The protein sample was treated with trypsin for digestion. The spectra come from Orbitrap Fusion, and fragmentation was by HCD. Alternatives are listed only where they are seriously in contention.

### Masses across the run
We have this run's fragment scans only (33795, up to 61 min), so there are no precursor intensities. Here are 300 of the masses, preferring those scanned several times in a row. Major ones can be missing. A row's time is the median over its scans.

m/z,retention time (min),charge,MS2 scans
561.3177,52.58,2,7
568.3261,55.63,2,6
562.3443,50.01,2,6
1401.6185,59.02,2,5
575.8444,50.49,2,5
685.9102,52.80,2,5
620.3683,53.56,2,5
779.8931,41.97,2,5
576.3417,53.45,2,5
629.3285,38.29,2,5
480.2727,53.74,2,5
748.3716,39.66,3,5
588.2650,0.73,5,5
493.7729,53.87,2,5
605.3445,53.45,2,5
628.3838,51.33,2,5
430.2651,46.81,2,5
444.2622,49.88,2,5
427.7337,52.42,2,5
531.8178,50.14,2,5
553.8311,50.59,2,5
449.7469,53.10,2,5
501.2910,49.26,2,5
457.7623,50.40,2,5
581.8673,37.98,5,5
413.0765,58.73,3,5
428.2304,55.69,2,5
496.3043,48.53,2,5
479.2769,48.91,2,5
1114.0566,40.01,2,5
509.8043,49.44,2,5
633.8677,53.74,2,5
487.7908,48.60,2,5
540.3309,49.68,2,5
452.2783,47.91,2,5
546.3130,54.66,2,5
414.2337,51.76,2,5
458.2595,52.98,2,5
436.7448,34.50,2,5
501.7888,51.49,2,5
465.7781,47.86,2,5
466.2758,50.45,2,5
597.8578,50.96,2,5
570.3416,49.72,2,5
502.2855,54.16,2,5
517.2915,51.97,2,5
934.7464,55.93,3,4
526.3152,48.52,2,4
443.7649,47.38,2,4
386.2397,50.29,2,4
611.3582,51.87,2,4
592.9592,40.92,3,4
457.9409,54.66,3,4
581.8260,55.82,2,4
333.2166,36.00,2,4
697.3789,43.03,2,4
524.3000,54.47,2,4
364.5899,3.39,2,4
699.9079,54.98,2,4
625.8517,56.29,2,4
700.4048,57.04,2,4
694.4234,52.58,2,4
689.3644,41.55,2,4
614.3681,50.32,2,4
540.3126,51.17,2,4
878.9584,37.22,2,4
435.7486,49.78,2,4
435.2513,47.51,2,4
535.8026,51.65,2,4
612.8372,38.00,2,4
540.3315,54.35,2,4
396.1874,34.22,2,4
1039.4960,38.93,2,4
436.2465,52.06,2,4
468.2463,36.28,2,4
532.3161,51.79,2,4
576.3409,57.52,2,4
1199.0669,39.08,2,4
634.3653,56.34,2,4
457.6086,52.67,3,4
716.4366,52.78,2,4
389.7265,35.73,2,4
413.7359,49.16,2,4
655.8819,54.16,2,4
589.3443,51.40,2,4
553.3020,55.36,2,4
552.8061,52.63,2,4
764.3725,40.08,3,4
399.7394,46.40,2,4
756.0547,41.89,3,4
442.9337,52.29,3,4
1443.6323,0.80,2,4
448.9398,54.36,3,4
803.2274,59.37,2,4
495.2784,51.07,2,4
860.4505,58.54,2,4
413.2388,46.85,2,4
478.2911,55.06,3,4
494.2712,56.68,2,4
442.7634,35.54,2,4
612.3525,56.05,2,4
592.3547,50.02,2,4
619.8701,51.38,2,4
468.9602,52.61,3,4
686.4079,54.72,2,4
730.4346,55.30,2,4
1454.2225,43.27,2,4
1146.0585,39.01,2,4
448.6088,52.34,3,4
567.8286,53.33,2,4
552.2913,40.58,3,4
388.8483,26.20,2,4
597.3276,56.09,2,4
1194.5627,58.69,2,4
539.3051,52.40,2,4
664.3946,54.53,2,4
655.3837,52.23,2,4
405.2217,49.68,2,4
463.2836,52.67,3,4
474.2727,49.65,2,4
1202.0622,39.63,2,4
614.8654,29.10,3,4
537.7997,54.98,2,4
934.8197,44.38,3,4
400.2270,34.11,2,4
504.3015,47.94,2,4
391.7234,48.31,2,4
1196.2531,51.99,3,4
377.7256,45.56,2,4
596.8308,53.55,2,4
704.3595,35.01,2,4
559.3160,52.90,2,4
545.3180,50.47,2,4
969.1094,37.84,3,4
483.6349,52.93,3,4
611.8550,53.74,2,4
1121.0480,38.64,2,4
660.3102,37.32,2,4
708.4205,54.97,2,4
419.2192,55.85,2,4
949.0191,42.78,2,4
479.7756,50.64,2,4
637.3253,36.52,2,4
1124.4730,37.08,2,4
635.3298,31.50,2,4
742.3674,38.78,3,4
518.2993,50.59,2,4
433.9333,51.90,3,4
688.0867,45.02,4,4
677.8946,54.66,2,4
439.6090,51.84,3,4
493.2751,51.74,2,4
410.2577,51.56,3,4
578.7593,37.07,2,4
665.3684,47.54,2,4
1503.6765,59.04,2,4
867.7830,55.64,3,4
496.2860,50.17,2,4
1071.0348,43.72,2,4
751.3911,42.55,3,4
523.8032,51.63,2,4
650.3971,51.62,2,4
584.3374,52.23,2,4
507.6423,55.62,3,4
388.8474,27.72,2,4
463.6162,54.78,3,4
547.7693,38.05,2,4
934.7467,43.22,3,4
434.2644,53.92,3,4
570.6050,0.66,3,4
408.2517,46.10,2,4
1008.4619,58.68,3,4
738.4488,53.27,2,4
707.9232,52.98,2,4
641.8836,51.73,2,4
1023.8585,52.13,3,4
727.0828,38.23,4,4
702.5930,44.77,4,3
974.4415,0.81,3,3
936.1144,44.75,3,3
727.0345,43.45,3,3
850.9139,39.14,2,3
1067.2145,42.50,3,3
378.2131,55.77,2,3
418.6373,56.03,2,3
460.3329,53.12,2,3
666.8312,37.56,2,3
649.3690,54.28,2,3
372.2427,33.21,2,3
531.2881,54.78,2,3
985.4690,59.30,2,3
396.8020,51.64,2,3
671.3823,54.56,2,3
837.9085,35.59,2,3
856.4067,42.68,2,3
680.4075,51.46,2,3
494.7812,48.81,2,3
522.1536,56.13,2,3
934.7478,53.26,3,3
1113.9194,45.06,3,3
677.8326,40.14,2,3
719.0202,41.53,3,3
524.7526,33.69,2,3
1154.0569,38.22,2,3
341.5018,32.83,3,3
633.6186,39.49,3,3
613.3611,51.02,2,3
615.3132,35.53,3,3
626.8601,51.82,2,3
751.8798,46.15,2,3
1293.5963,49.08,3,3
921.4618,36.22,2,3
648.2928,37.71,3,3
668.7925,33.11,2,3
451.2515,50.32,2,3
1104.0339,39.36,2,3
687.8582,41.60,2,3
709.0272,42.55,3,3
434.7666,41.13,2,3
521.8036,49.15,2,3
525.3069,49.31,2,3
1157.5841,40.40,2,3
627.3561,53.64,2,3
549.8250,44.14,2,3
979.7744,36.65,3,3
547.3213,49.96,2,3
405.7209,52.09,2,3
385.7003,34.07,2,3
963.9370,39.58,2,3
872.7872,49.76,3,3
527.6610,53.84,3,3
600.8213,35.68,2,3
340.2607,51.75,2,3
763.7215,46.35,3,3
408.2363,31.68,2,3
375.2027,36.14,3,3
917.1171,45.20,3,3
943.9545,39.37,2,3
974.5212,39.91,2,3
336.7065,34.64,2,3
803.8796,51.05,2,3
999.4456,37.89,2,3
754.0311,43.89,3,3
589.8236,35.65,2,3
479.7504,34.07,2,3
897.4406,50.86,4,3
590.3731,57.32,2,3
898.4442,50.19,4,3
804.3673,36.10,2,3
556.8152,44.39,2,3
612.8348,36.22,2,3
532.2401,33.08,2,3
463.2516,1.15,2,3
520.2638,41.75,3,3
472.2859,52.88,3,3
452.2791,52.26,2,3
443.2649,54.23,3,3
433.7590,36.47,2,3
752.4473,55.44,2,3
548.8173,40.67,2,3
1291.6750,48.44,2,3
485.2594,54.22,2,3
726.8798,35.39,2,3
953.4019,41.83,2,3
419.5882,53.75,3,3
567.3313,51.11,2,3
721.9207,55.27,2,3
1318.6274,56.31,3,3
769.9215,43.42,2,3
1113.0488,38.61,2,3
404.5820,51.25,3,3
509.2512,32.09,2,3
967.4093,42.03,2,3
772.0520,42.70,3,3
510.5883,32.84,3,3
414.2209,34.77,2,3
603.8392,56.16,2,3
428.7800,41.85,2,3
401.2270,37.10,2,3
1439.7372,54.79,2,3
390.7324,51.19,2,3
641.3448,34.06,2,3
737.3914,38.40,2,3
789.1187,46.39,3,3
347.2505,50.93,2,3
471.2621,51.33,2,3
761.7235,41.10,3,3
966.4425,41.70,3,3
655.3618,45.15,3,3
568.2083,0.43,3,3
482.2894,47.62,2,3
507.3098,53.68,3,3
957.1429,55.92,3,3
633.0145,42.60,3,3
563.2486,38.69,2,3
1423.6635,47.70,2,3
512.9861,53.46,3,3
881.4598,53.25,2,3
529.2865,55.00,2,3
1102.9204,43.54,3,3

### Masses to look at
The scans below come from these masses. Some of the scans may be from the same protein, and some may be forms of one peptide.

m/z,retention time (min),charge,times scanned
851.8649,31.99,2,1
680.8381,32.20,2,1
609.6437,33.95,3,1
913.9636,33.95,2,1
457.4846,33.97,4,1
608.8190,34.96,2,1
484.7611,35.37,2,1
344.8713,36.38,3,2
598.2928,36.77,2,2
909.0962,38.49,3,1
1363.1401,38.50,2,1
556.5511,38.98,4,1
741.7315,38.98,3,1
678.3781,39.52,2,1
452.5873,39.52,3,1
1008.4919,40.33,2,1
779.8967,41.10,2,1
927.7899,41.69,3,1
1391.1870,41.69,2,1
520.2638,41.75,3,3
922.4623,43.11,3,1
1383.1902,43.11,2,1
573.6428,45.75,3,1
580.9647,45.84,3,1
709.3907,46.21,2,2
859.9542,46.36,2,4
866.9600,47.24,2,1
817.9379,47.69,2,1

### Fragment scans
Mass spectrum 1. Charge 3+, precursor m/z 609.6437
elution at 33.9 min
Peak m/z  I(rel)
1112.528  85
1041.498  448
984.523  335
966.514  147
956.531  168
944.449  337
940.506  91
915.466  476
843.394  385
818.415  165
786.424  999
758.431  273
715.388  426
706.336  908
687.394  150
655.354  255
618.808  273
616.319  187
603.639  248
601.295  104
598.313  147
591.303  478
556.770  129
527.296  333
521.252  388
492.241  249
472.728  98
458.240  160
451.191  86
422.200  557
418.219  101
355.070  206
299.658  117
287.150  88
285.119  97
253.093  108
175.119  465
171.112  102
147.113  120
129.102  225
First choice: FRNPTVAPTHDVTTDR
Estimated confidence: near certain, 99%
Marked peaks: 175.119 y1; 492.241 y4; 591.303 y5; 706.336 y6; 843.394 y7; 422.200 y7++; 944.449 y8; 472.728 y8++; 1041.498 y9; 521.252 y9++; 1112.528 y10; 556.770 y10++; 418.219 b3; 616.319 b5; 715.388 b6; 786.424 b7; 984.523 b9; 618.808 b11++; 287.150 b2-NH3; 598.313 b5-H2O; 299.658 b5-H2O++; 966.514 b9-H2O; 687.394 a6; 758.431 a7; 956.531 a9; 603.639 prec-H2O+++; 171.112 int(VA); 253.093 int(HD); 451.191 int(PTHD)

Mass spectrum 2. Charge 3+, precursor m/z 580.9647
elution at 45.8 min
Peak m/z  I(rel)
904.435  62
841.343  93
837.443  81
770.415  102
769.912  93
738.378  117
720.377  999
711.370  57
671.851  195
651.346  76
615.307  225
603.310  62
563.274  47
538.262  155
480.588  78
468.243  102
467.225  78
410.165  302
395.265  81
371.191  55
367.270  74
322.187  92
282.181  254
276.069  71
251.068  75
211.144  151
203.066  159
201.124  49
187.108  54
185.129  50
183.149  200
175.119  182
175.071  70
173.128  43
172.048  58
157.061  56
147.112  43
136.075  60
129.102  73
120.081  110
First choice: not identified

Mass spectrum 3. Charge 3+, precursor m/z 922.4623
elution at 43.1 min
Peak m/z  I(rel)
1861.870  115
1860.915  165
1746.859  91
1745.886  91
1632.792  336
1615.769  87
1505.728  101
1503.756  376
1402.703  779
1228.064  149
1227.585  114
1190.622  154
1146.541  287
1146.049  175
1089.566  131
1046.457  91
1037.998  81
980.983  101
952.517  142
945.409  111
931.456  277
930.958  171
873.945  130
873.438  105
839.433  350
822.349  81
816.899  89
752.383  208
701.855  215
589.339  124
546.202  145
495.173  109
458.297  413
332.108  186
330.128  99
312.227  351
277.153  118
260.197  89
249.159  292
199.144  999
First choice: VVLYSEDVDIETPDTHISYMPTIK
Estimated confidence: near certain, 99%
Marked peaks: 260.197 y2; 458.297 y4; 589.339 y5; 839.433 y7; 952.517 y8; 1089.566 y9; 1190.622 y10; 1402.703 y12; 701.855 y12++; 1503.756 y13; 752.383 y13++; 1632.792 y14; 816.899 y14++; 1745.886 y15; 873.438 y15++; 1860.915 y16; 930.958 y16++; 1037.998 y18++; 1146.049 y20++; 1227.585 y21++; 199.144 b2; 312.227 b3; 1615.769 y14-NH3; 249.159 int(LY-CO); 277.153 int(LY); 330.128 int(DVD); 332.108 int(SED); 495.173 int(YSED); 873.945 y15++ isotope; 931.456 y16++ isotope; 1146.541 y20++ isotope

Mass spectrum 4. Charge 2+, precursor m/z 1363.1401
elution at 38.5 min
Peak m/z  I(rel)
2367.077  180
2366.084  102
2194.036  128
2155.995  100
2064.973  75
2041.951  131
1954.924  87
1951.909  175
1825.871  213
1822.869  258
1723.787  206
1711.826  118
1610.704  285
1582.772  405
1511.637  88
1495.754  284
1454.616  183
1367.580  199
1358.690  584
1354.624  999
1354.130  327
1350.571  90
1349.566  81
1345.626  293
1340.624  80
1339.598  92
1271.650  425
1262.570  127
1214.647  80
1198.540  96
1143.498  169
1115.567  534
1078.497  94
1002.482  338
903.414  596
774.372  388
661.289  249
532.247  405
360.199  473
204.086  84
First choice: ALQQENSENESHSGVLVELEGDNAR
Estimated confidence: near certain, 99%
Marked peaks: 360.199 y3; 532.247 y5; 661.289 y6; 774.372 y7; 903.414 y8; 1002.482 y9; 1115.567 y10; 1214.647 y11; 1271.650 y12; 1358.690 y13; 1495.754 y14; 1582.772 y15; 1711.826 y16; 1825.871 y17; 1954.924 y18; 2041.951 y19; 2155.995 y20; 1078.497 y20++; 1143.498 b10; 1367.580 b12; 1454.616 b13; 1511.637 b14; 1610.704 b15; 1723.787 b16; 1822.869 b17; 1951.909 b18; 2064.973 b19; 2194.036 b20; 2366.084 b22; 1198.540 y22-NH3++; 1262.570 y23-NH3++; 1349.566 b12-H2O; 1350.571 b12-NH3; 1354.130 prec-H2O++; 1354.624 prec-NH3++; 2367.077 b22 isotope

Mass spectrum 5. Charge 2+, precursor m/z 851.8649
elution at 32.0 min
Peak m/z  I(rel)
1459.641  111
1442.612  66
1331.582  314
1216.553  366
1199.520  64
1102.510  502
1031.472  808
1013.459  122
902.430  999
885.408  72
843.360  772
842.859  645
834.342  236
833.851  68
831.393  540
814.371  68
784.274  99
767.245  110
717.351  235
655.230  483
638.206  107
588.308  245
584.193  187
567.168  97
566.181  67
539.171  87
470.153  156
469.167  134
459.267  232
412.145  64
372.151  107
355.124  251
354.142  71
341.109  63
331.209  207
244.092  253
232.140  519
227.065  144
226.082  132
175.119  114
First choice: QDQDNAEANEEQVGR
Estimated confidence: near certain, 99%
Marked peaks: 175.119 y1; 232.140 y2; 331.209 y3; 459.267 y4; 588.308 y5; 717.351 y6; 831.393 y7; 902.430 y8; 1031.472 y9; 1102.510 y10; 1216.553 y11; 1331.582 y12; 1459.641 y13; 244.092 b2; 372.151 b3; 814.371 y7-NH3; 885.408 y8-NH3; 1013.459 y9-H2O; 1199.520 y11-NH3; 1442.612 y13-NH3; 226.082 b2-H2O; 227.065 b2-NH3; 354.142 b3-H2O; 355.124 b3-NH3; 469.167 b4-H2O; 470.153 b4-NH3; 584.193 b5-NH3; 655.230 b6-NH3; 784.274 b7-NH3; 842.859 prec-H2O++; 843.360 prec-NH3++

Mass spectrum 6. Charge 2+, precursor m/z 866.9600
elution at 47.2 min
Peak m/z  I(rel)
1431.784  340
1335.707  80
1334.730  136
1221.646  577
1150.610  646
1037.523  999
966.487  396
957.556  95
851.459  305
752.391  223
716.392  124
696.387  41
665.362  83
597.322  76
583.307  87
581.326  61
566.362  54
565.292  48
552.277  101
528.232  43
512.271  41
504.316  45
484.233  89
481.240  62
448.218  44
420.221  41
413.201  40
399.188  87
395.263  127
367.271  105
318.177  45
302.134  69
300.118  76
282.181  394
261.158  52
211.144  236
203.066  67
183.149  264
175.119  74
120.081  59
First choice: SDVPLAIADVSLAYE(+14.02)R
Estimated confidence: very likely, 90%
Marked peaks: 175.119 y1; 318.177 y2; 481.240 y3; 552.277 y4; 665.362 y5; 752.391 y6; 851.459 y7; 966.487 y8; 1037.523 y9; 1150.610 y10; 1221.646 y11; 1334.730 y12; 1431.784 y13; 716.392 y13++; 203.066 b2; 302.134 b3; 399.188 b4; 512.271 b5; 583.307 b6; 696.387 b7; 565.292 b6-H2O; 183.149 int(PL-CO); 211.144 int(PL); 282.181 int(PLA); 395.263 int(PLAI); 581.326 int(PLAIAD)

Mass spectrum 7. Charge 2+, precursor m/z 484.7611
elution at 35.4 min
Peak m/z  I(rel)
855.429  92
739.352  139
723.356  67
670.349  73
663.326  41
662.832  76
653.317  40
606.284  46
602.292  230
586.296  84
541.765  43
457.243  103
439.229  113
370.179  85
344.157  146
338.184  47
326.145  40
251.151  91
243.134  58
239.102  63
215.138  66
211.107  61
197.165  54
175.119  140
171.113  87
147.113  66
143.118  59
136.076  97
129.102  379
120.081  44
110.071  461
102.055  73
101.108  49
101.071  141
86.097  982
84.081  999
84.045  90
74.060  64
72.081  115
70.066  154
First choice: LGQNVLHST
Estimated confidence: near certain, 99%
Marked peaks: 344.157 y3; 457.243 y4; 670.349 y6; 855.429 y8; 171.113 b2; 102.055 y1-H2O; 326.145 y3-H2O; 439.229 y4-H2O; 653.317 y6-NH3; 143.118 a2; 251.151 int(LH); 338.184 int(LHS); 72.081 immonium V; 74.060 immonium T; 84.045 immonium Q-NH3; 86.097 immonium L/I; 101.071 immonium Q; 110.071 immonium H

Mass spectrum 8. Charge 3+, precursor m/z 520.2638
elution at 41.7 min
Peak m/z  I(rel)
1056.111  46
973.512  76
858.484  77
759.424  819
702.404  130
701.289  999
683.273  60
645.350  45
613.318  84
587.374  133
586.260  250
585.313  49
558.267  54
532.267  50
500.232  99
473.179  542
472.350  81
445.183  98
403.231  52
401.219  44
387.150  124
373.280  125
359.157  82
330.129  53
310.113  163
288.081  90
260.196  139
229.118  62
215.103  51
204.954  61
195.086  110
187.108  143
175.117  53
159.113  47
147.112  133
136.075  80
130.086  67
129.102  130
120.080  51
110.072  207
First choice: HGDYLDVGDDVLLK
Estimated confidence: near certain, 99%
Marked peaks: 147.112 y1; 260.196 y2; 373.280 y3; 472.350 y4; 587.374 y5; 702.404 y6; 759.424 y7; 858.484 y8; 973.512 y9; 195.086 b2; 310.113 b3; 473.179 b4; 586.260 b5; 701.289 b6; 129.102 y1-H2O; 130.086 y1-NH3; 683.273 b6-H2O; 445.183 a4; 558.267 a5; 187.108 int(DV-CO); 215.103 int(DV); 229.118 int(LD); 288.081 int(GDD); 330.129 int(DDV); 387.150 int(DVGD); 110.072 immonium H; 136.075 immonium Y

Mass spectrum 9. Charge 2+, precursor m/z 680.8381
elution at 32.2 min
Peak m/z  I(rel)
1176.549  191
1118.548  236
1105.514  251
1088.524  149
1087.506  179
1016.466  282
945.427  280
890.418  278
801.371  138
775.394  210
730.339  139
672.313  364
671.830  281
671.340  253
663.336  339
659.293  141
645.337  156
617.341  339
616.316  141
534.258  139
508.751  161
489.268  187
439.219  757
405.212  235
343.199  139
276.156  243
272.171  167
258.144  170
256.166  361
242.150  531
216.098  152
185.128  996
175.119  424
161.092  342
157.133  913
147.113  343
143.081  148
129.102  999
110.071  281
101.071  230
First choice: ALASQDGTQKEAAA
Estimated confidence: near certain, 99%
Marked peaks: 161.092 y2; 489.268 y5; 775.394 y8; 890.418 y9; 1105.514 y11; 1176.549 y12; 185.128 b2; 256.166 b3; 343.199 b4; 143.081 y2-H2O; 1087.506 y11-H2O; 157.133 a2; 671.830 prec-H2O++; 101.071 immonium Q

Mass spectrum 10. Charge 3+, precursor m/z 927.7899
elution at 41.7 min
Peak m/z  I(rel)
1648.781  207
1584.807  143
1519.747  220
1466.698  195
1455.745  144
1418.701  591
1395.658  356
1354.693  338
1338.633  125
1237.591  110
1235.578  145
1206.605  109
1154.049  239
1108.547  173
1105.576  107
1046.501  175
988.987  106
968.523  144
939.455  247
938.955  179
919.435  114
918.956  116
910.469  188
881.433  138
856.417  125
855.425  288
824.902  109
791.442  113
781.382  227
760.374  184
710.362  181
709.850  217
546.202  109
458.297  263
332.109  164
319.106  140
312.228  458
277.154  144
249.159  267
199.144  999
Relative to scan 3, this peptide measures about 15.98 Da heavier. Recurring here: that scan's b2, b3 and y4. Shifted by that mass, divided by the ion's charge: scan 3's y7 to 855.425, y10 to 1206.605, y12 to 1418.701, y12++ to 709.850, y13 to 1519.747.
First choice: VVLYSEDVDIETPDTHISYM(+15.99)PTIK
Estimated confidence: near certain, 99%
Marked peaks: 458.297 y4; 855.425 y7; 968.523 y8; 1105.576 y9; 1206.605 y10; 1418.701 y12; 709.850 y12++; 1519.747 y13; 760.374 y13++; 1648.781 y14; 824.902 y14++; 881.433 y15++; 938.955 y16++; 1154.049 y20++; 1235.578 y21++; 199.144 b2; 312.228 b3; 1354.693 y12-CH4SO; 1455.745 y13-CH4SO; 249.159 int(LY-CO); 277.154 int(LY); 332.109 int(SED); 939.455 y16++ isotope

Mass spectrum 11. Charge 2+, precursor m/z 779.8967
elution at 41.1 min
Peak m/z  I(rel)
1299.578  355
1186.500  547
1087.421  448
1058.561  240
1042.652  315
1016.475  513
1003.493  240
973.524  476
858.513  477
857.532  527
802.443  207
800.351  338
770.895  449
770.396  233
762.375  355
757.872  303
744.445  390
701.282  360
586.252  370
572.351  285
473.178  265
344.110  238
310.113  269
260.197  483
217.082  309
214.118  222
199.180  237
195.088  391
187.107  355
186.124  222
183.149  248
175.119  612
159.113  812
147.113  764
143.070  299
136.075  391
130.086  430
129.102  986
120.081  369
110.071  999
Same neutral mass as scan 8, at another charge. Shared peaks include that scan's b2, b3, b4, b5, b6, y1, y2 and y9.
First choice: HGDYLDVGDDVLLK
Estimated confidence: near certain, 99%
Marked peaks: 147.113 y1; 260.197 y2; 973.524 y9; 195.088 b2; 310.113 b3; 473.178 b4; 586.252 b5; 701.282 b6; 800.351 b7; 1087.421 b10; 1186.500 b11; 1299.578 b12; 129.102 y1-H2O; 130.086 y1-NH3; 770.895 prec-H2O++; 110.071 immonium H; 136.075 immonium Y

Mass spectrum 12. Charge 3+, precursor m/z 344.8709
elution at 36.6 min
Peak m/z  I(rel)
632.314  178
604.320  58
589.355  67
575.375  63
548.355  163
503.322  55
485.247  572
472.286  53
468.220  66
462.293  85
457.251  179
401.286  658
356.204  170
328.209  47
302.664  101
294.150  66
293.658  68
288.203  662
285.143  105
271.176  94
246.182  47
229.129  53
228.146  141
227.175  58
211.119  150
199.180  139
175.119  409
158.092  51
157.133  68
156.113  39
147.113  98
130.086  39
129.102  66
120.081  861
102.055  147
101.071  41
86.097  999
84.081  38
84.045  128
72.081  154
First choice: ARQEFLLR
Estimated confidence: near certain, 99%
Marked peaks: 175.119 y1; 288.203 y2; 401.286 y3; 548.355 y4; 228.146 b2; 356.204 b3; 485.247 b4; 632.314 b5; 158.092 y1-NH3; 271.176 y2-NH3; 211.119 b2-NH3; 468.220 b4-NH3; 328.209 a3; 457.251 a4; 604.320 a5; 199.180 int(LL-CO); 227.175 int(LL); 84.045 immonium E-H2O; 86.097 immonium L/I; 101.071 immonium Q; 102.055 immonium E; 120.081 immonium F

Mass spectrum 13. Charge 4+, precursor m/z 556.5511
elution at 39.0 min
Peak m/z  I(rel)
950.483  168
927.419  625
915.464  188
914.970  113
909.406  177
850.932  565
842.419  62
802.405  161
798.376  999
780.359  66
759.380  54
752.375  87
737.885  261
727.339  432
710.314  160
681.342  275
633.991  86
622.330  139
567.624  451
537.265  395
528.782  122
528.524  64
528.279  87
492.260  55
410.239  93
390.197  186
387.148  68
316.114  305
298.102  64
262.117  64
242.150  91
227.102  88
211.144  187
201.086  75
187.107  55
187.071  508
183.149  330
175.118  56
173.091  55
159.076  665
First choice: IPLAGAPEIGNRFQHGYNLR
Estimated confidence: near certain, 99%
Marked peaks: 175.118 y1; 622.330 y5; 759.380 y6; 681.342 y11++; 737.885 y12++; 492.260 y12+++; 802.405 y13++; 850.932 y14++; 567.624 y14+++; 914.970 y16++; 950.483 y17++; 633.991 y17+++; 528.279 y19++++; 211.144 b2; 842.419 y14-NH3++; 183.149 a2; 242.150 int(LAG); 410.239 int(PLAGA); 915.464 y16++ isotope

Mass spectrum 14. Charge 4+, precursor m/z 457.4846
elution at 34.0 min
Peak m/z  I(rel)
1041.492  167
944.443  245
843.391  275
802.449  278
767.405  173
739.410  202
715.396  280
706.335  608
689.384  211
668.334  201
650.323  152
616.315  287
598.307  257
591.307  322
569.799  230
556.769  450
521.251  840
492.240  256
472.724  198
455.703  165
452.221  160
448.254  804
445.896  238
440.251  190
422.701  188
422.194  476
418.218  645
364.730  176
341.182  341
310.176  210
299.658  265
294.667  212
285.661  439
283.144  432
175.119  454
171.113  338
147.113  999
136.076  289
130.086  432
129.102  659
The same neutral mass as scan 1, in a different charge state and at about the same time. Recurring here: that scan's y5, y6, y7, y8, y8++, y9, y9++ and y10++.
First choice: FRNPTVAPTHDVTTDR
Estimated confidence: near certain, 99%
Marked peaks: 175.119 y1; 492.240 y4; 591.307 y5; 706.335 y6; 843.391 y7; 944.443 y8; 472.724 y8++; 1041.492 y9; 521.251 y9++; 556.769 y10++; 418.218 b3; 616.315 b5; 668.334 b12++; 445.896 b12+++; 598.307 b5-H2O; 299.658 b5-H2O++; 171.113 int(VA)

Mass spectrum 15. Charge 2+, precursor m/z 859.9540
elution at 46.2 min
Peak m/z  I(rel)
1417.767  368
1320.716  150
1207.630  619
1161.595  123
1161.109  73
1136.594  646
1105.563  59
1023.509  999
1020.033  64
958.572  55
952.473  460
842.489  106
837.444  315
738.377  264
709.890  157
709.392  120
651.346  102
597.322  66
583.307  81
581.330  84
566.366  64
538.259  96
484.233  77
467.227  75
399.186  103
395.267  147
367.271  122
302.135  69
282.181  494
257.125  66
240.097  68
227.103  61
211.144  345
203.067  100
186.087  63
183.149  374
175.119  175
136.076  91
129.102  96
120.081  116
Relative to scan 6, the neutral mass is about 14.01 Da lighter. Shared peaks include scan 6's b2, b3, b4, b6 and y1. Shifted by that mass: scan 6's y3 to 467.227, y4 to 538.259, y5 to 651.346, y6 to 738.377, y7 to 837.444.
First choice: SDVPLAIADVSLAYER
Estimated confidence: near certain, 99%
Marked peaks: 175.119 y1; 467.227 y3; 538.259 y4; 651.346 y5; 738.377 y6; 837.444 y7; 952.473 y8; 1023.509 y9; 1136.594 y10; 1207.630 y11; 1320.716 y12; 1417.767 y13; 709.392 y13++; 203.067 b2; 302.135 b3; 399.186 b4; 583.307 b6; 183.149 int(PL-CO); 211.144 int(PL); 282.181 int(PLA); 395.267 int(PLAI); 581.330 int(PLAIAD); 136.076 immonium Y; 709.890 y13++ isotope

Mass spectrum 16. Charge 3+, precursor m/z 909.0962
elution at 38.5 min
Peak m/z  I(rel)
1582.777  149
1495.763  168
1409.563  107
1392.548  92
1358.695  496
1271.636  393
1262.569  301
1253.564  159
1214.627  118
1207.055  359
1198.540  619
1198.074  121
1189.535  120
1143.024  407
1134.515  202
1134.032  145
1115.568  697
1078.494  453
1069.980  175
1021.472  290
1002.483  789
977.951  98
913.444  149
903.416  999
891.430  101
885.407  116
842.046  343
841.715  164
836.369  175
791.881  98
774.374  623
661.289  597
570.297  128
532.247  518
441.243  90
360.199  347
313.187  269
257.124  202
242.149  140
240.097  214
Same neutral mass as scan 4, at another charge and at about the same time. Shared peaks include scan 4's y9, y10, y11, y12, y13, y14, y15 and y20++.
First choice: ALQQENSENESHSGVLVELEGDNAR
Estimated confidence: near certain, 99%
Marked peaks: 360.199 y3; 532.247 y5; 661.289 y6; 774.374 y7; 903.416 y8; 1002.483 y9; 1115.568 y10; 1214.627 y11; 1271.636 y12; 1358.695 y13; 1495.763 y14; 1582.777 y15; 791.881 y15++; 913.444 y17++; 977.951 y18++; 1021.472 y19++; 1078.494 y20++; 1143.024 y21++; 1207.055 y22++; 313.187 b3; 441.243 b4; 570.297 b5; 885.407 y8-H2O; 1069.980 y20-NH3++; 1134.032 y21-H2O++; 1134.515 y21-NH3++; 1198.540 y22-NH3++; 1262.569 y23-NH3++; 242.149 int(LQ); 257.124 int(QQ)

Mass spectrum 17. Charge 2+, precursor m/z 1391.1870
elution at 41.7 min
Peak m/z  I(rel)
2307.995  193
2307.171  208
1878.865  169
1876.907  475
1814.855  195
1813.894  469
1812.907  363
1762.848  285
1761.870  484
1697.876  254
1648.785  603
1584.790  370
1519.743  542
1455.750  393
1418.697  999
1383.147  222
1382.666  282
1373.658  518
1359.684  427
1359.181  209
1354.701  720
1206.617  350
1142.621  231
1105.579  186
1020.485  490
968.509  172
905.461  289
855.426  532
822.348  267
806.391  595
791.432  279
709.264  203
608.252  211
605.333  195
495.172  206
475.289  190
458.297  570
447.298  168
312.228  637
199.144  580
The same neutral mass as scan 10, in a different charge state and at about the same time. Recurring here: that scan's y4, y7, y8, y9, y10, y12, y13 and y14.
First choice: VVLYSEDVDIETPDTHISYM(+15.99)PTIK
Estimated confidence: near certain, 99%
Marked peaks: 458.297 y4; 605.333 y5; 855.426 y7; 968.509 y8; 1105.579 y9; 1206.617 y10; 1418.697 y12; 1519.743 y13; 1648.785 y14; 1761.870 y15; 1876.907 y16; 199.144 b2; 312.228 b3; 475.289 b4; 806.391 b7; 905.461 b8; 1020.485 b9; 791.432 y7-CH4SO; 1142.621 y10-CH4SO; 1354.701 y12-CH4SO; 1455.750 y13-CH4SO; 1584.790 y14-CH4SO; 1697.876 y15-CH4SO; 1812.907 y16-CH4SO; 447.298 a4; 1359.181 prec-CH4SO++; 1382.666 prec-NH3++; 495.172 int(YSED); 1359.684 prec-CH4SO++ isotope

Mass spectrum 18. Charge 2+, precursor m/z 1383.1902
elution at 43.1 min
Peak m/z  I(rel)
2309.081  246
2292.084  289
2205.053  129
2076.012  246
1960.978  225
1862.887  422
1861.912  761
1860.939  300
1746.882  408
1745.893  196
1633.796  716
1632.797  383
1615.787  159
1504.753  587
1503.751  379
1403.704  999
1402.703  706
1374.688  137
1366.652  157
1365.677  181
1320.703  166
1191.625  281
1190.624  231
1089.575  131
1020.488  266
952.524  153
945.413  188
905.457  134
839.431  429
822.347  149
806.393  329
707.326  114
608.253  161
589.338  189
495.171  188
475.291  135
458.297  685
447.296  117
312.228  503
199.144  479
The same neutral mass as scan 3, in a different charge state and at about the same time. Shared peaks include scan 3's y5, y7, y8, y9, y10, y12, y13 and y14.
First choice: VVLYSEDVDIETPDTHISYMPTIK
Estimated confidence: near certain, 99%
Marked peaks: 458.297 y4; 589.338 y5; 839.431 y7; 952.524 y8; 1089.575 y9; 1190.624 y10; 1402.703 y12; 1503.751 y13; 1632.797 y14; 199.144 b2; 312.228 b3; 475.291 b4; 806.393 b7; 905.457 b8; 1020.488 b9; 447.296 a4; 495.171 int(YSED); 1191.625 y10 isotope; 1403.704 y12 isotope; 1504.753 y13 isotope; 1633.796 y14 isotope

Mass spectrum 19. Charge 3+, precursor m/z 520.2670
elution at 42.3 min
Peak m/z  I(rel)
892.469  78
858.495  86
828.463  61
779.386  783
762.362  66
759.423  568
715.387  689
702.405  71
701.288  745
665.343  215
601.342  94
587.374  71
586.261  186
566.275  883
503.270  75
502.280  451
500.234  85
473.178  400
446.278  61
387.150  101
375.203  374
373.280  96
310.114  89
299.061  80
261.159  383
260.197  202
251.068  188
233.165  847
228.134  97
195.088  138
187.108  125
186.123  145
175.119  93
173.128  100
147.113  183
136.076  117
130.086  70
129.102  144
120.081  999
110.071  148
The same neutral mass as scan 11, at another charge. Recurring here: that scan's b2, b3, b4, b5, b6, y1 and y2.
First choice: HGDYLDVGDDVLLK
Estimated confidence: near certain, 99%
Marked peaks: 147.113 y1; 260.197 y2; 373.280 y3; 587.374 y5; 702.405 y6; 759.423 y7; 858.495 y8; 195.088 b2; 310.114 b3; 473.178 b4; 586.261 b5; 701.288 b6; 129.102 y1-H2O; 130.086 y1-NH3; 387.150 int(DVGD); 110.071 immonium H; 136.076 immonium Y

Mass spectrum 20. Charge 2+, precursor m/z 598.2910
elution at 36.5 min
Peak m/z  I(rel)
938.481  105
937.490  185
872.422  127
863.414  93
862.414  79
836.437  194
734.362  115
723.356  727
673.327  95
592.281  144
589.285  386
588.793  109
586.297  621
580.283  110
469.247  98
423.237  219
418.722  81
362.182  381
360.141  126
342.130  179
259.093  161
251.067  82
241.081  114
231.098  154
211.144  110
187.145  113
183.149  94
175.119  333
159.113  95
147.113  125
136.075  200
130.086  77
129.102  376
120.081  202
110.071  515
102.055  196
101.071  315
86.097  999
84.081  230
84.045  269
First choice: EETLHYTFR
Estimated confidence: near certain, 99%
Marked peaks: 175.119 y1; 423.237 y3; 586.297 y4; 723.356 y5; 362.182 y5++; 836.437 y6; 418.722 y6++; 937.490 y7; 469.247 y7++; 259.093 b2; 360.141 b3; 241.081 b2-H2O; 342.130 b3-H2O; 102.055 a1; 231.098 a2; 589.285 prec-H2O++; 84.045 immonium E-H2O; 86.097 immonium L/I; 110.071 immonium H; 120.081 immonium F; 136.075 immonium Y

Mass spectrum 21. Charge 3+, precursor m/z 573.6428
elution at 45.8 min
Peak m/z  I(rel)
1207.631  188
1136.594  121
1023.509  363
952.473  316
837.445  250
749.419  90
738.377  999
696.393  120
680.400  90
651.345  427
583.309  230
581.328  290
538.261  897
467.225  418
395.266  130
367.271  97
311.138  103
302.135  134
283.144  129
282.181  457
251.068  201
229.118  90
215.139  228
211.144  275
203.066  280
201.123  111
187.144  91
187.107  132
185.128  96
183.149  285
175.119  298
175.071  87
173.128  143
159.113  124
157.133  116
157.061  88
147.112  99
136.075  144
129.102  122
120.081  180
The same neutral mass as scan 15, in a different charge state and at about the same time. The peaks in common include that scan's y4, y5, y6, y7, y8, y9, y10 and y11.
First choice: SDVPLAIADVSLAYER
Estimated confidence: very likely, 90%
Marked peaks: 175.119 y1; 467.225 y3; 538.261 y4; 651.345 y5; 738.377 y6; 837.445 y7; 952.473 y8; 1023.509 y9; 1136.594 y10; 1207.631 y11; 203.066 b2; 302.135 b3; 583.309 b6; 696.393 b7; 749.419 b8-H2O; 175.071 a2; 157.133 int(LA-CO); 159.113 int(VS-CO); 173.128 int(SL-CO); 183.149 int(PL-CO); 185.128 int(LA); 187.107 int(VS); 201.123 int(SL); 211.144 int(PL); 282.181 int(PLA); 395.266 int(PLAI); 581.328 int(PLAIAD); 136.075 immonium Y

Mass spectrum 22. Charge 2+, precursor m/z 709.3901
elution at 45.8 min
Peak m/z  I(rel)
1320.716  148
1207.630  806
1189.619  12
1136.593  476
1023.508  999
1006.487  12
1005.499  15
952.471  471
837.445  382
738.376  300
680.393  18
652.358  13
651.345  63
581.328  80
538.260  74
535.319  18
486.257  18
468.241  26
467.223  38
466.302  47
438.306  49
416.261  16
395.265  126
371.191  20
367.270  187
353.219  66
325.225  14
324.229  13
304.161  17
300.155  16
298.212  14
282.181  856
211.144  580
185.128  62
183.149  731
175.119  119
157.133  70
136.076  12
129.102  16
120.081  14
Relative to scan 15, this peptide measures about 301.13 Da lighter. Recurring here: scan 15's y5, y6, y7, y8, y9, y10, y11 and y12. Shifted by that mass: scan 15's b6 to 282.181 (b3 here).
First choice: PLAIADVSLAYER
Estimated confidence: near certain, 99%
Marked peaks: 175.119 y1; 304.161 y2; 467.223 y3; 538.260 y4; 651.345 y5; 738.376 y6; 837.445 y7; 952.471 y8; 1023.508 y9; 1136.593 y10; 1207.630 y11; 1320.716 y12; 211.144 b2; 282.181 b3; 395.265 b4; 466.302 b5; 581.328 b6; 680.393 b7; 1005.499 y9-H2O; 1006.487 y9-NH3; 1189.619 y11-H2O; 183.149 a2; 367.270 a4; 438.306 a5; 157.133 int(LA-CO); 185.128 int(LA); 298.212 int(LAI); 300.155 int(IAD); 371.191 int(AIAD); 136.076 immonium Y

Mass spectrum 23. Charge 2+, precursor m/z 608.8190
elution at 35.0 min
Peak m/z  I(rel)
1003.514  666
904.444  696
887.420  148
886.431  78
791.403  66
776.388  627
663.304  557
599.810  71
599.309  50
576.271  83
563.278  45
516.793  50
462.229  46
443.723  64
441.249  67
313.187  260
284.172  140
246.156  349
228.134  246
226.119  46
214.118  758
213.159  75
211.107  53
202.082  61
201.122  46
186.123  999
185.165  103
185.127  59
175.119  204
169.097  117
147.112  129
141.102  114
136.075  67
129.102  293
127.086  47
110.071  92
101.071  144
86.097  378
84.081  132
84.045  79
First choice: NVVQISNTDAR
Estimated confidence: near certain, 99%
Marked peaks: 175.119 y1; 246.156 y2; 462.229 y4; 576.271 y5; 663.304 y6; 776.388 y7; 904.444 y8; 1003.514 y9; 214.118 b2; 313.187 b3; 441.249 b4; 886.431 y8-H2O; 887.420 y8-NH3; 443.723 y8-H2O++; 186.123 a2; 599.810 prec-H2O++; 201.122 int(IS); 202.082 int(SN); 228.134 int(VQ); 84.045 immonium Q-NH3; 86.097 immonium L/I; 101.071 immonium Q

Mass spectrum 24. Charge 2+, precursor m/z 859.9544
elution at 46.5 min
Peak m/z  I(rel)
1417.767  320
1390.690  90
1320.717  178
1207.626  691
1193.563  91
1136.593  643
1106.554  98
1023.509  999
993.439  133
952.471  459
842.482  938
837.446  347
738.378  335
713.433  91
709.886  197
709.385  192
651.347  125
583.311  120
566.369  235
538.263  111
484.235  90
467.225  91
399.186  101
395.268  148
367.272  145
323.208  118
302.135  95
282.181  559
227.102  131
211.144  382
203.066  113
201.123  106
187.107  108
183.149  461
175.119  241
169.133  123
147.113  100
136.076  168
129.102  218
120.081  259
Same precursor as scan 15 and at about the same time. The peaks in common include that scan's y7, y8, y9, y10, y11, y12, y13 and y13++.
First choice: SDVPLAIADVSLAYER
Estimated confidence: near certain, 99%
Marked peaks: 175.119 y1; 467.225 y3; 538.263 y4; 651.347 y5; 738.378 y6; 837.446 y7; 952.471 y8; 1023.509 y9; 1136.593 y10; 1207.626 y11; 1320.717 y12; 1417.767 y13; 709.385 y13++; 203.066 b2; 302.135 b3; 399.186 b4; 583.311 b6; 183.149 int(PL-CO); 187.107 int(VS); 201.123 int(SL); 211.144 int(PL); 282.181 int(PLA); 395.268 int(PLAI); 136.076 immonium Y; 709.886 y13++ isotope

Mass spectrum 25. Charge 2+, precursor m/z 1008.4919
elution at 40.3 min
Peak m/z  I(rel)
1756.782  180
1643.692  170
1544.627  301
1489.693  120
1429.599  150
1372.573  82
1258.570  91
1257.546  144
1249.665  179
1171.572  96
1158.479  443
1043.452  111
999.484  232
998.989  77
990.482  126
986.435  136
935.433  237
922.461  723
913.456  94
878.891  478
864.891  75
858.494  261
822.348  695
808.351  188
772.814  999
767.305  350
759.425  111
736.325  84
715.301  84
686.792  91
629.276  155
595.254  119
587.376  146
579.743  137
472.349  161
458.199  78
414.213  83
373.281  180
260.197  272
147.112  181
Relative to scan 19, the neutral mass is about 457.19 Da heavier. The peaks in common include that scan's y1, y2, y3, y5, y7 and y8. Shifted by that mass: that scan's b3 to 767.305 (b7 here), b5 to 1043.452 (b9 here), b6 to 1158.479 (b10 here).
First choice: GDERHGDYLDVGDDVLLK
Estimated confidence: near certain, 99%
Marked peaks: 147.112 y1; 260.197 y2; 373.281 y3; 472.349 y4; 587.376 y5; 759.425 y7; 858.494 y8; 1249.665 y11; 922.461 y16++; 458.199 b4; 595.254 b5; 767.305 b7; 1043.452 b9; 1158.479 b10; 579.743 b10++; 1257.546 b11; 629.276 b11++; 1429.599 b13; 715.301 b13++; 1544.627 b14; 772.814 b14++; 1643.692 b15; 822.348 b15++; 1756.782 b16; 878.891 b16++; 935.433 b17++; 913.456 y16-H2O++; 999.484 prec-H2O++

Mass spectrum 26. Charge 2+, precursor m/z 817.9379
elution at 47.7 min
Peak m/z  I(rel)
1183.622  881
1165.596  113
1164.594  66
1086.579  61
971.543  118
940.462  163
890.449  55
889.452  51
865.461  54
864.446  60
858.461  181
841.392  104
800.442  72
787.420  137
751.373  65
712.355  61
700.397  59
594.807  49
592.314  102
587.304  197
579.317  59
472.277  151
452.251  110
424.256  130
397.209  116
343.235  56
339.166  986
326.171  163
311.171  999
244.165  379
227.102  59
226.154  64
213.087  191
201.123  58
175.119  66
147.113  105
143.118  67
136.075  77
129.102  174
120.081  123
First choice: (-17.03)-QGAVIPDIASLDEVPK
Estimated confidence: near certain, 99%
Marked peaks: 147.113 y1; 244.165 y2; 343.235 y3; 472.277 y4; 587.304 y5; 787.420 y7; 858.461 y8; 971.543 y9; 1086.579 y10; 1183.622 y11; 592.314 y11++; 339.166 b4; 452.251 b5; 129.102 y1-H2O; 226.154 y2-H2O; 311.171 a4; 424.256 a5; 201.123 int(SL); 213.087 int(PD); 326.171 int(IPD); 397.209 int(PDIA)

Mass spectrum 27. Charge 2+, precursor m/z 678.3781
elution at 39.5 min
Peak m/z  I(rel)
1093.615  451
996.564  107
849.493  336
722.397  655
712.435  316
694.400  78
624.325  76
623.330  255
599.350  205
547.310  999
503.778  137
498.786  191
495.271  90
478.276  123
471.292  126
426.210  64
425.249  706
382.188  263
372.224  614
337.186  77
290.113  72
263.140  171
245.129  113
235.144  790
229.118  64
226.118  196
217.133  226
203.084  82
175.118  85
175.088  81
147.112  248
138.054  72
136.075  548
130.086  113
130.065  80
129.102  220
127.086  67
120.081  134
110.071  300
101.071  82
First choice: YVPFHIQVPQK
Estimated confidence: near certain, 99%
Marked peaks: 147.112 y1; 372.224 y3; 471.292 y4; 599.350 y5; 712.435 y6; 849.493 y7; 425.249 y7++; 996.564 y8; 498.786 y8++; 1093.615 y9; 547.310 y9++; 263.140 b2; 129.102 y1-H2O; 130.086 y1-NH3; 245.129 b2-H2O; 235.144 a2; 226.118 int(PQ); 382.188 int(PFH); 478.276 int(HIQV); 495.271 int(PFHI); 623.330 int(PFHIQ); 722.397 int(PFHIQV); 101.071 immonium Q; 110.071 immonium H; 120.081 immonium F; 136.075 immonium Y

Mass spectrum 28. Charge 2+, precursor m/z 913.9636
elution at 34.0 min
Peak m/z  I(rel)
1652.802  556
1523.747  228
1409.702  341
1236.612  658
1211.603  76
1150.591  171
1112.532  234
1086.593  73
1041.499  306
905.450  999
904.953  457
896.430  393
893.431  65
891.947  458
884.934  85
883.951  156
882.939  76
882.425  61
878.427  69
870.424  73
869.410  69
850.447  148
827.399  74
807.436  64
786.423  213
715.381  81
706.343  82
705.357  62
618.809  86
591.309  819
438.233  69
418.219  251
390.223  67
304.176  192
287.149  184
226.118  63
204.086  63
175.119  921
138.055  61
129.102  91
The same neutral mass as scan 14, in a different charge state and at about the same time. Recurring here: scan 14's b3, y1, y5, y6 and y9.
First choice: FRNPTVAPTHDVTTDR
Estimated confidence: near certain, 99%
Marked peaks: 175.119 y1; 591.309 y5; 706.343 y6; 1041.499 y9; 1112.532 y10; 1211.603 y11; 1409.702 y13; 705.357 y13++; 1523.747 y14; 304.176 b2; 418.219 b3; 715.381 b6; 786.423 b7; 1236.612 b11; 618.809 b11++; 1652.802 b15; 287.149 b2-NH3; 390.223 a3; 904.953 prec-H2O++; 905.450 prec-NH3++

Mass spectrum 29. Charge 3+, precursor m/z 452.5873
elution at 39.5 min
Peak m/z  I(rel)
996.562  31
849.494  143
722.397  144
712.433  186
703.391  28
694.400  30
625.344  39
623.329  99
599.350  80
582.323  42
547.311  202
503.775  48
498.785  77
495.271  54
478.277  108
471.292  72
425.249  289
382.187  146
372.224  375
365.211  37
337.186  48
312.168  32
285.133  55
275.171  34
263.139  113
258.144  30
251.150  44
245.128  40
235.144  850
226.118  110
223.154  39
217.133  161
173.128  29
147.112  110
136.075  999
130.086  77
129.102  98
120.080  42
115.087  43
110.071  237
The same neutral mass as scan 27, at another charge and at about the same time. Shared peaks include scan 27's y4, y5, y6, y7, y7++, y8, y8++ and y9++.
First choice: YVPFHIQVPQK
Estimated confidence: near certain, 99%
Marked peaks: 147.112 y1; 275.171 y2; 372.224 y3; 471.292 y4; 599.350 y5; 712.433 y6; 849.494 y7; 425.249 y7++; 996.562 y8; 498.785 y8++; 547.311 y9++; 365.211 y9+++; 263.139 b2; 129.102 y1-H2O; 130.086 y1-NH3; 258.144 y2-NH3; 582.323 y5-NH3; 245.128 b2-H2O; 235.144 a2; 223.154 int(HI-CO); 226.118 int(PQ); 251.150 int(HI); 285.133 int(FH); 382.187 int(PFH); 478.277 int(HIQV); 495.271 int(PFHI); 623.329 int(PFHIQ); 722.397 int(PFHIQV); 110.071 immonium H; 120.080 immonium F; 136.075 immonium Y

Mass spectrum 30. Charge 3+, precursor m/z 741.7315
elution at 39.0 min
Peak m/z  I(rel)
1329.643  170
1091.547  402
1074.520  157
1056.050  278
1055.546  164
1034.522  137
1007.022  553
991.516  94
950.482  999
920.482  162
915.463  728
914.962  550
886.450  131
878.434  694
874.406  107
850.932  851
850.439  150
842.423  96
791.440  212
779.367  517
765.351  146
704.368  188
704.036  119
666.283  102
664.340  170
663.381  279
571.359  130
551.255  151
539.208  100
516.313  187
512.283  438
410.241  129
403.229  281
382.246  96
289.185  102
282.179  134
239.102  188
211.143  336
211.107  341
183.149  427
The same neutral mass as scan 13, at another charge and at about the same time. The peaks in common include scan 13's b2, y14++, y16++ and y17++.
First choice: IPLAGAPEIGNRFQHGYNLR
Estimated confidence: very likely, 90%
Marked peaks: 1034.522 y8; 850.932 y14++; 886.450 y15++; 914.962 y16++; 950.482 y17++; 1007.022 y18++; 1055.546 y19++; 704.036 y19+++; 211.143 b2; 842.423 y14-NH3++; 183.149 a2; 282.179 int(PLA); 410.241 int(PLAGA); 704.368 y19+++ isotope; 915.463 y16++ isotope; 1056.050 y19++ isotope

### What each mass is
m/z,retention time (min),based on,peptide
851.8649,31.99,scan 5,QDQDNAEANEEQVGR
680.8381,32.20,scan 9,ALASQDGTQKEAAA
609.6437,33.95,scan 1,FRNPTVAPTHDVTTDR
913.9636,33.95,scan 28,FRNPTVAPTHDVTTDR
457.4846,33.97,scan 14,FRNPTVAPTHDVTTDR
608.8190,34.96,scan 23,NVVQISNTDAR
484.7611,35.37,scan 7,LGQNVLHST
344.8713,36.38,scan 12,ARQEFLLR
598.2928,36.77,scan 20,EETLHYTFR
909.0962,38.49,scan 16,ALQQENSENESHSGVLVELEGDNAR
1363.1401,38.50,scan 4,ALQQENSENESHSGVLVELEGDNAR
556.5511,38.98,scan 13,IPLAGAPEIGNRFQHGYNLR
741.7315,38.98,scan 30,IPLAGAPEIGNRFQHGYNLR
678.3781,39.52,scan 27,YVPFHIQVPQK
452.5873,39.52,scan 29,YVPFHIQVPQK
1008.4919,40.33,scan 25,GDERHGDYLDVGDDVLLK
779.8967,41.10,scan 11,HGDYLDVGDDVLLK
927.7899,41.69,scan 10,VVLYSEDVDIETPDTHISYM(+15.99)PTIK
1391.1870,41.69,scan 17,VVLYSEDVDIETPDTHISYM(+15.99)PTIK
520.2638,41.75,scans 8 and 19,HGDYLDVGDDVLLK
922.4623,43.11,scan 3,VVLYSEDVDIETPDTHISYMPTIK
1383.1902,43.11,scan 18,VVLYSEDVDIETPDTHISYMPTIK
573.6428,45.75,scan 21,SDVPLAIADVSLAYER
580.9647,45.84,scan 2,unknown
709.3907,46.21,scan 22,PLAIADVSLAYER
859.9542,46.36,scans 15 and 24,SDVPLAIADVSLAYER
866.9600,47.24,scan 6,SDVPLAIADVSLAYE(+14.02)R
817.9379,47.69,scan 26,(-17.03)-QGAVIPDIASLDEVPK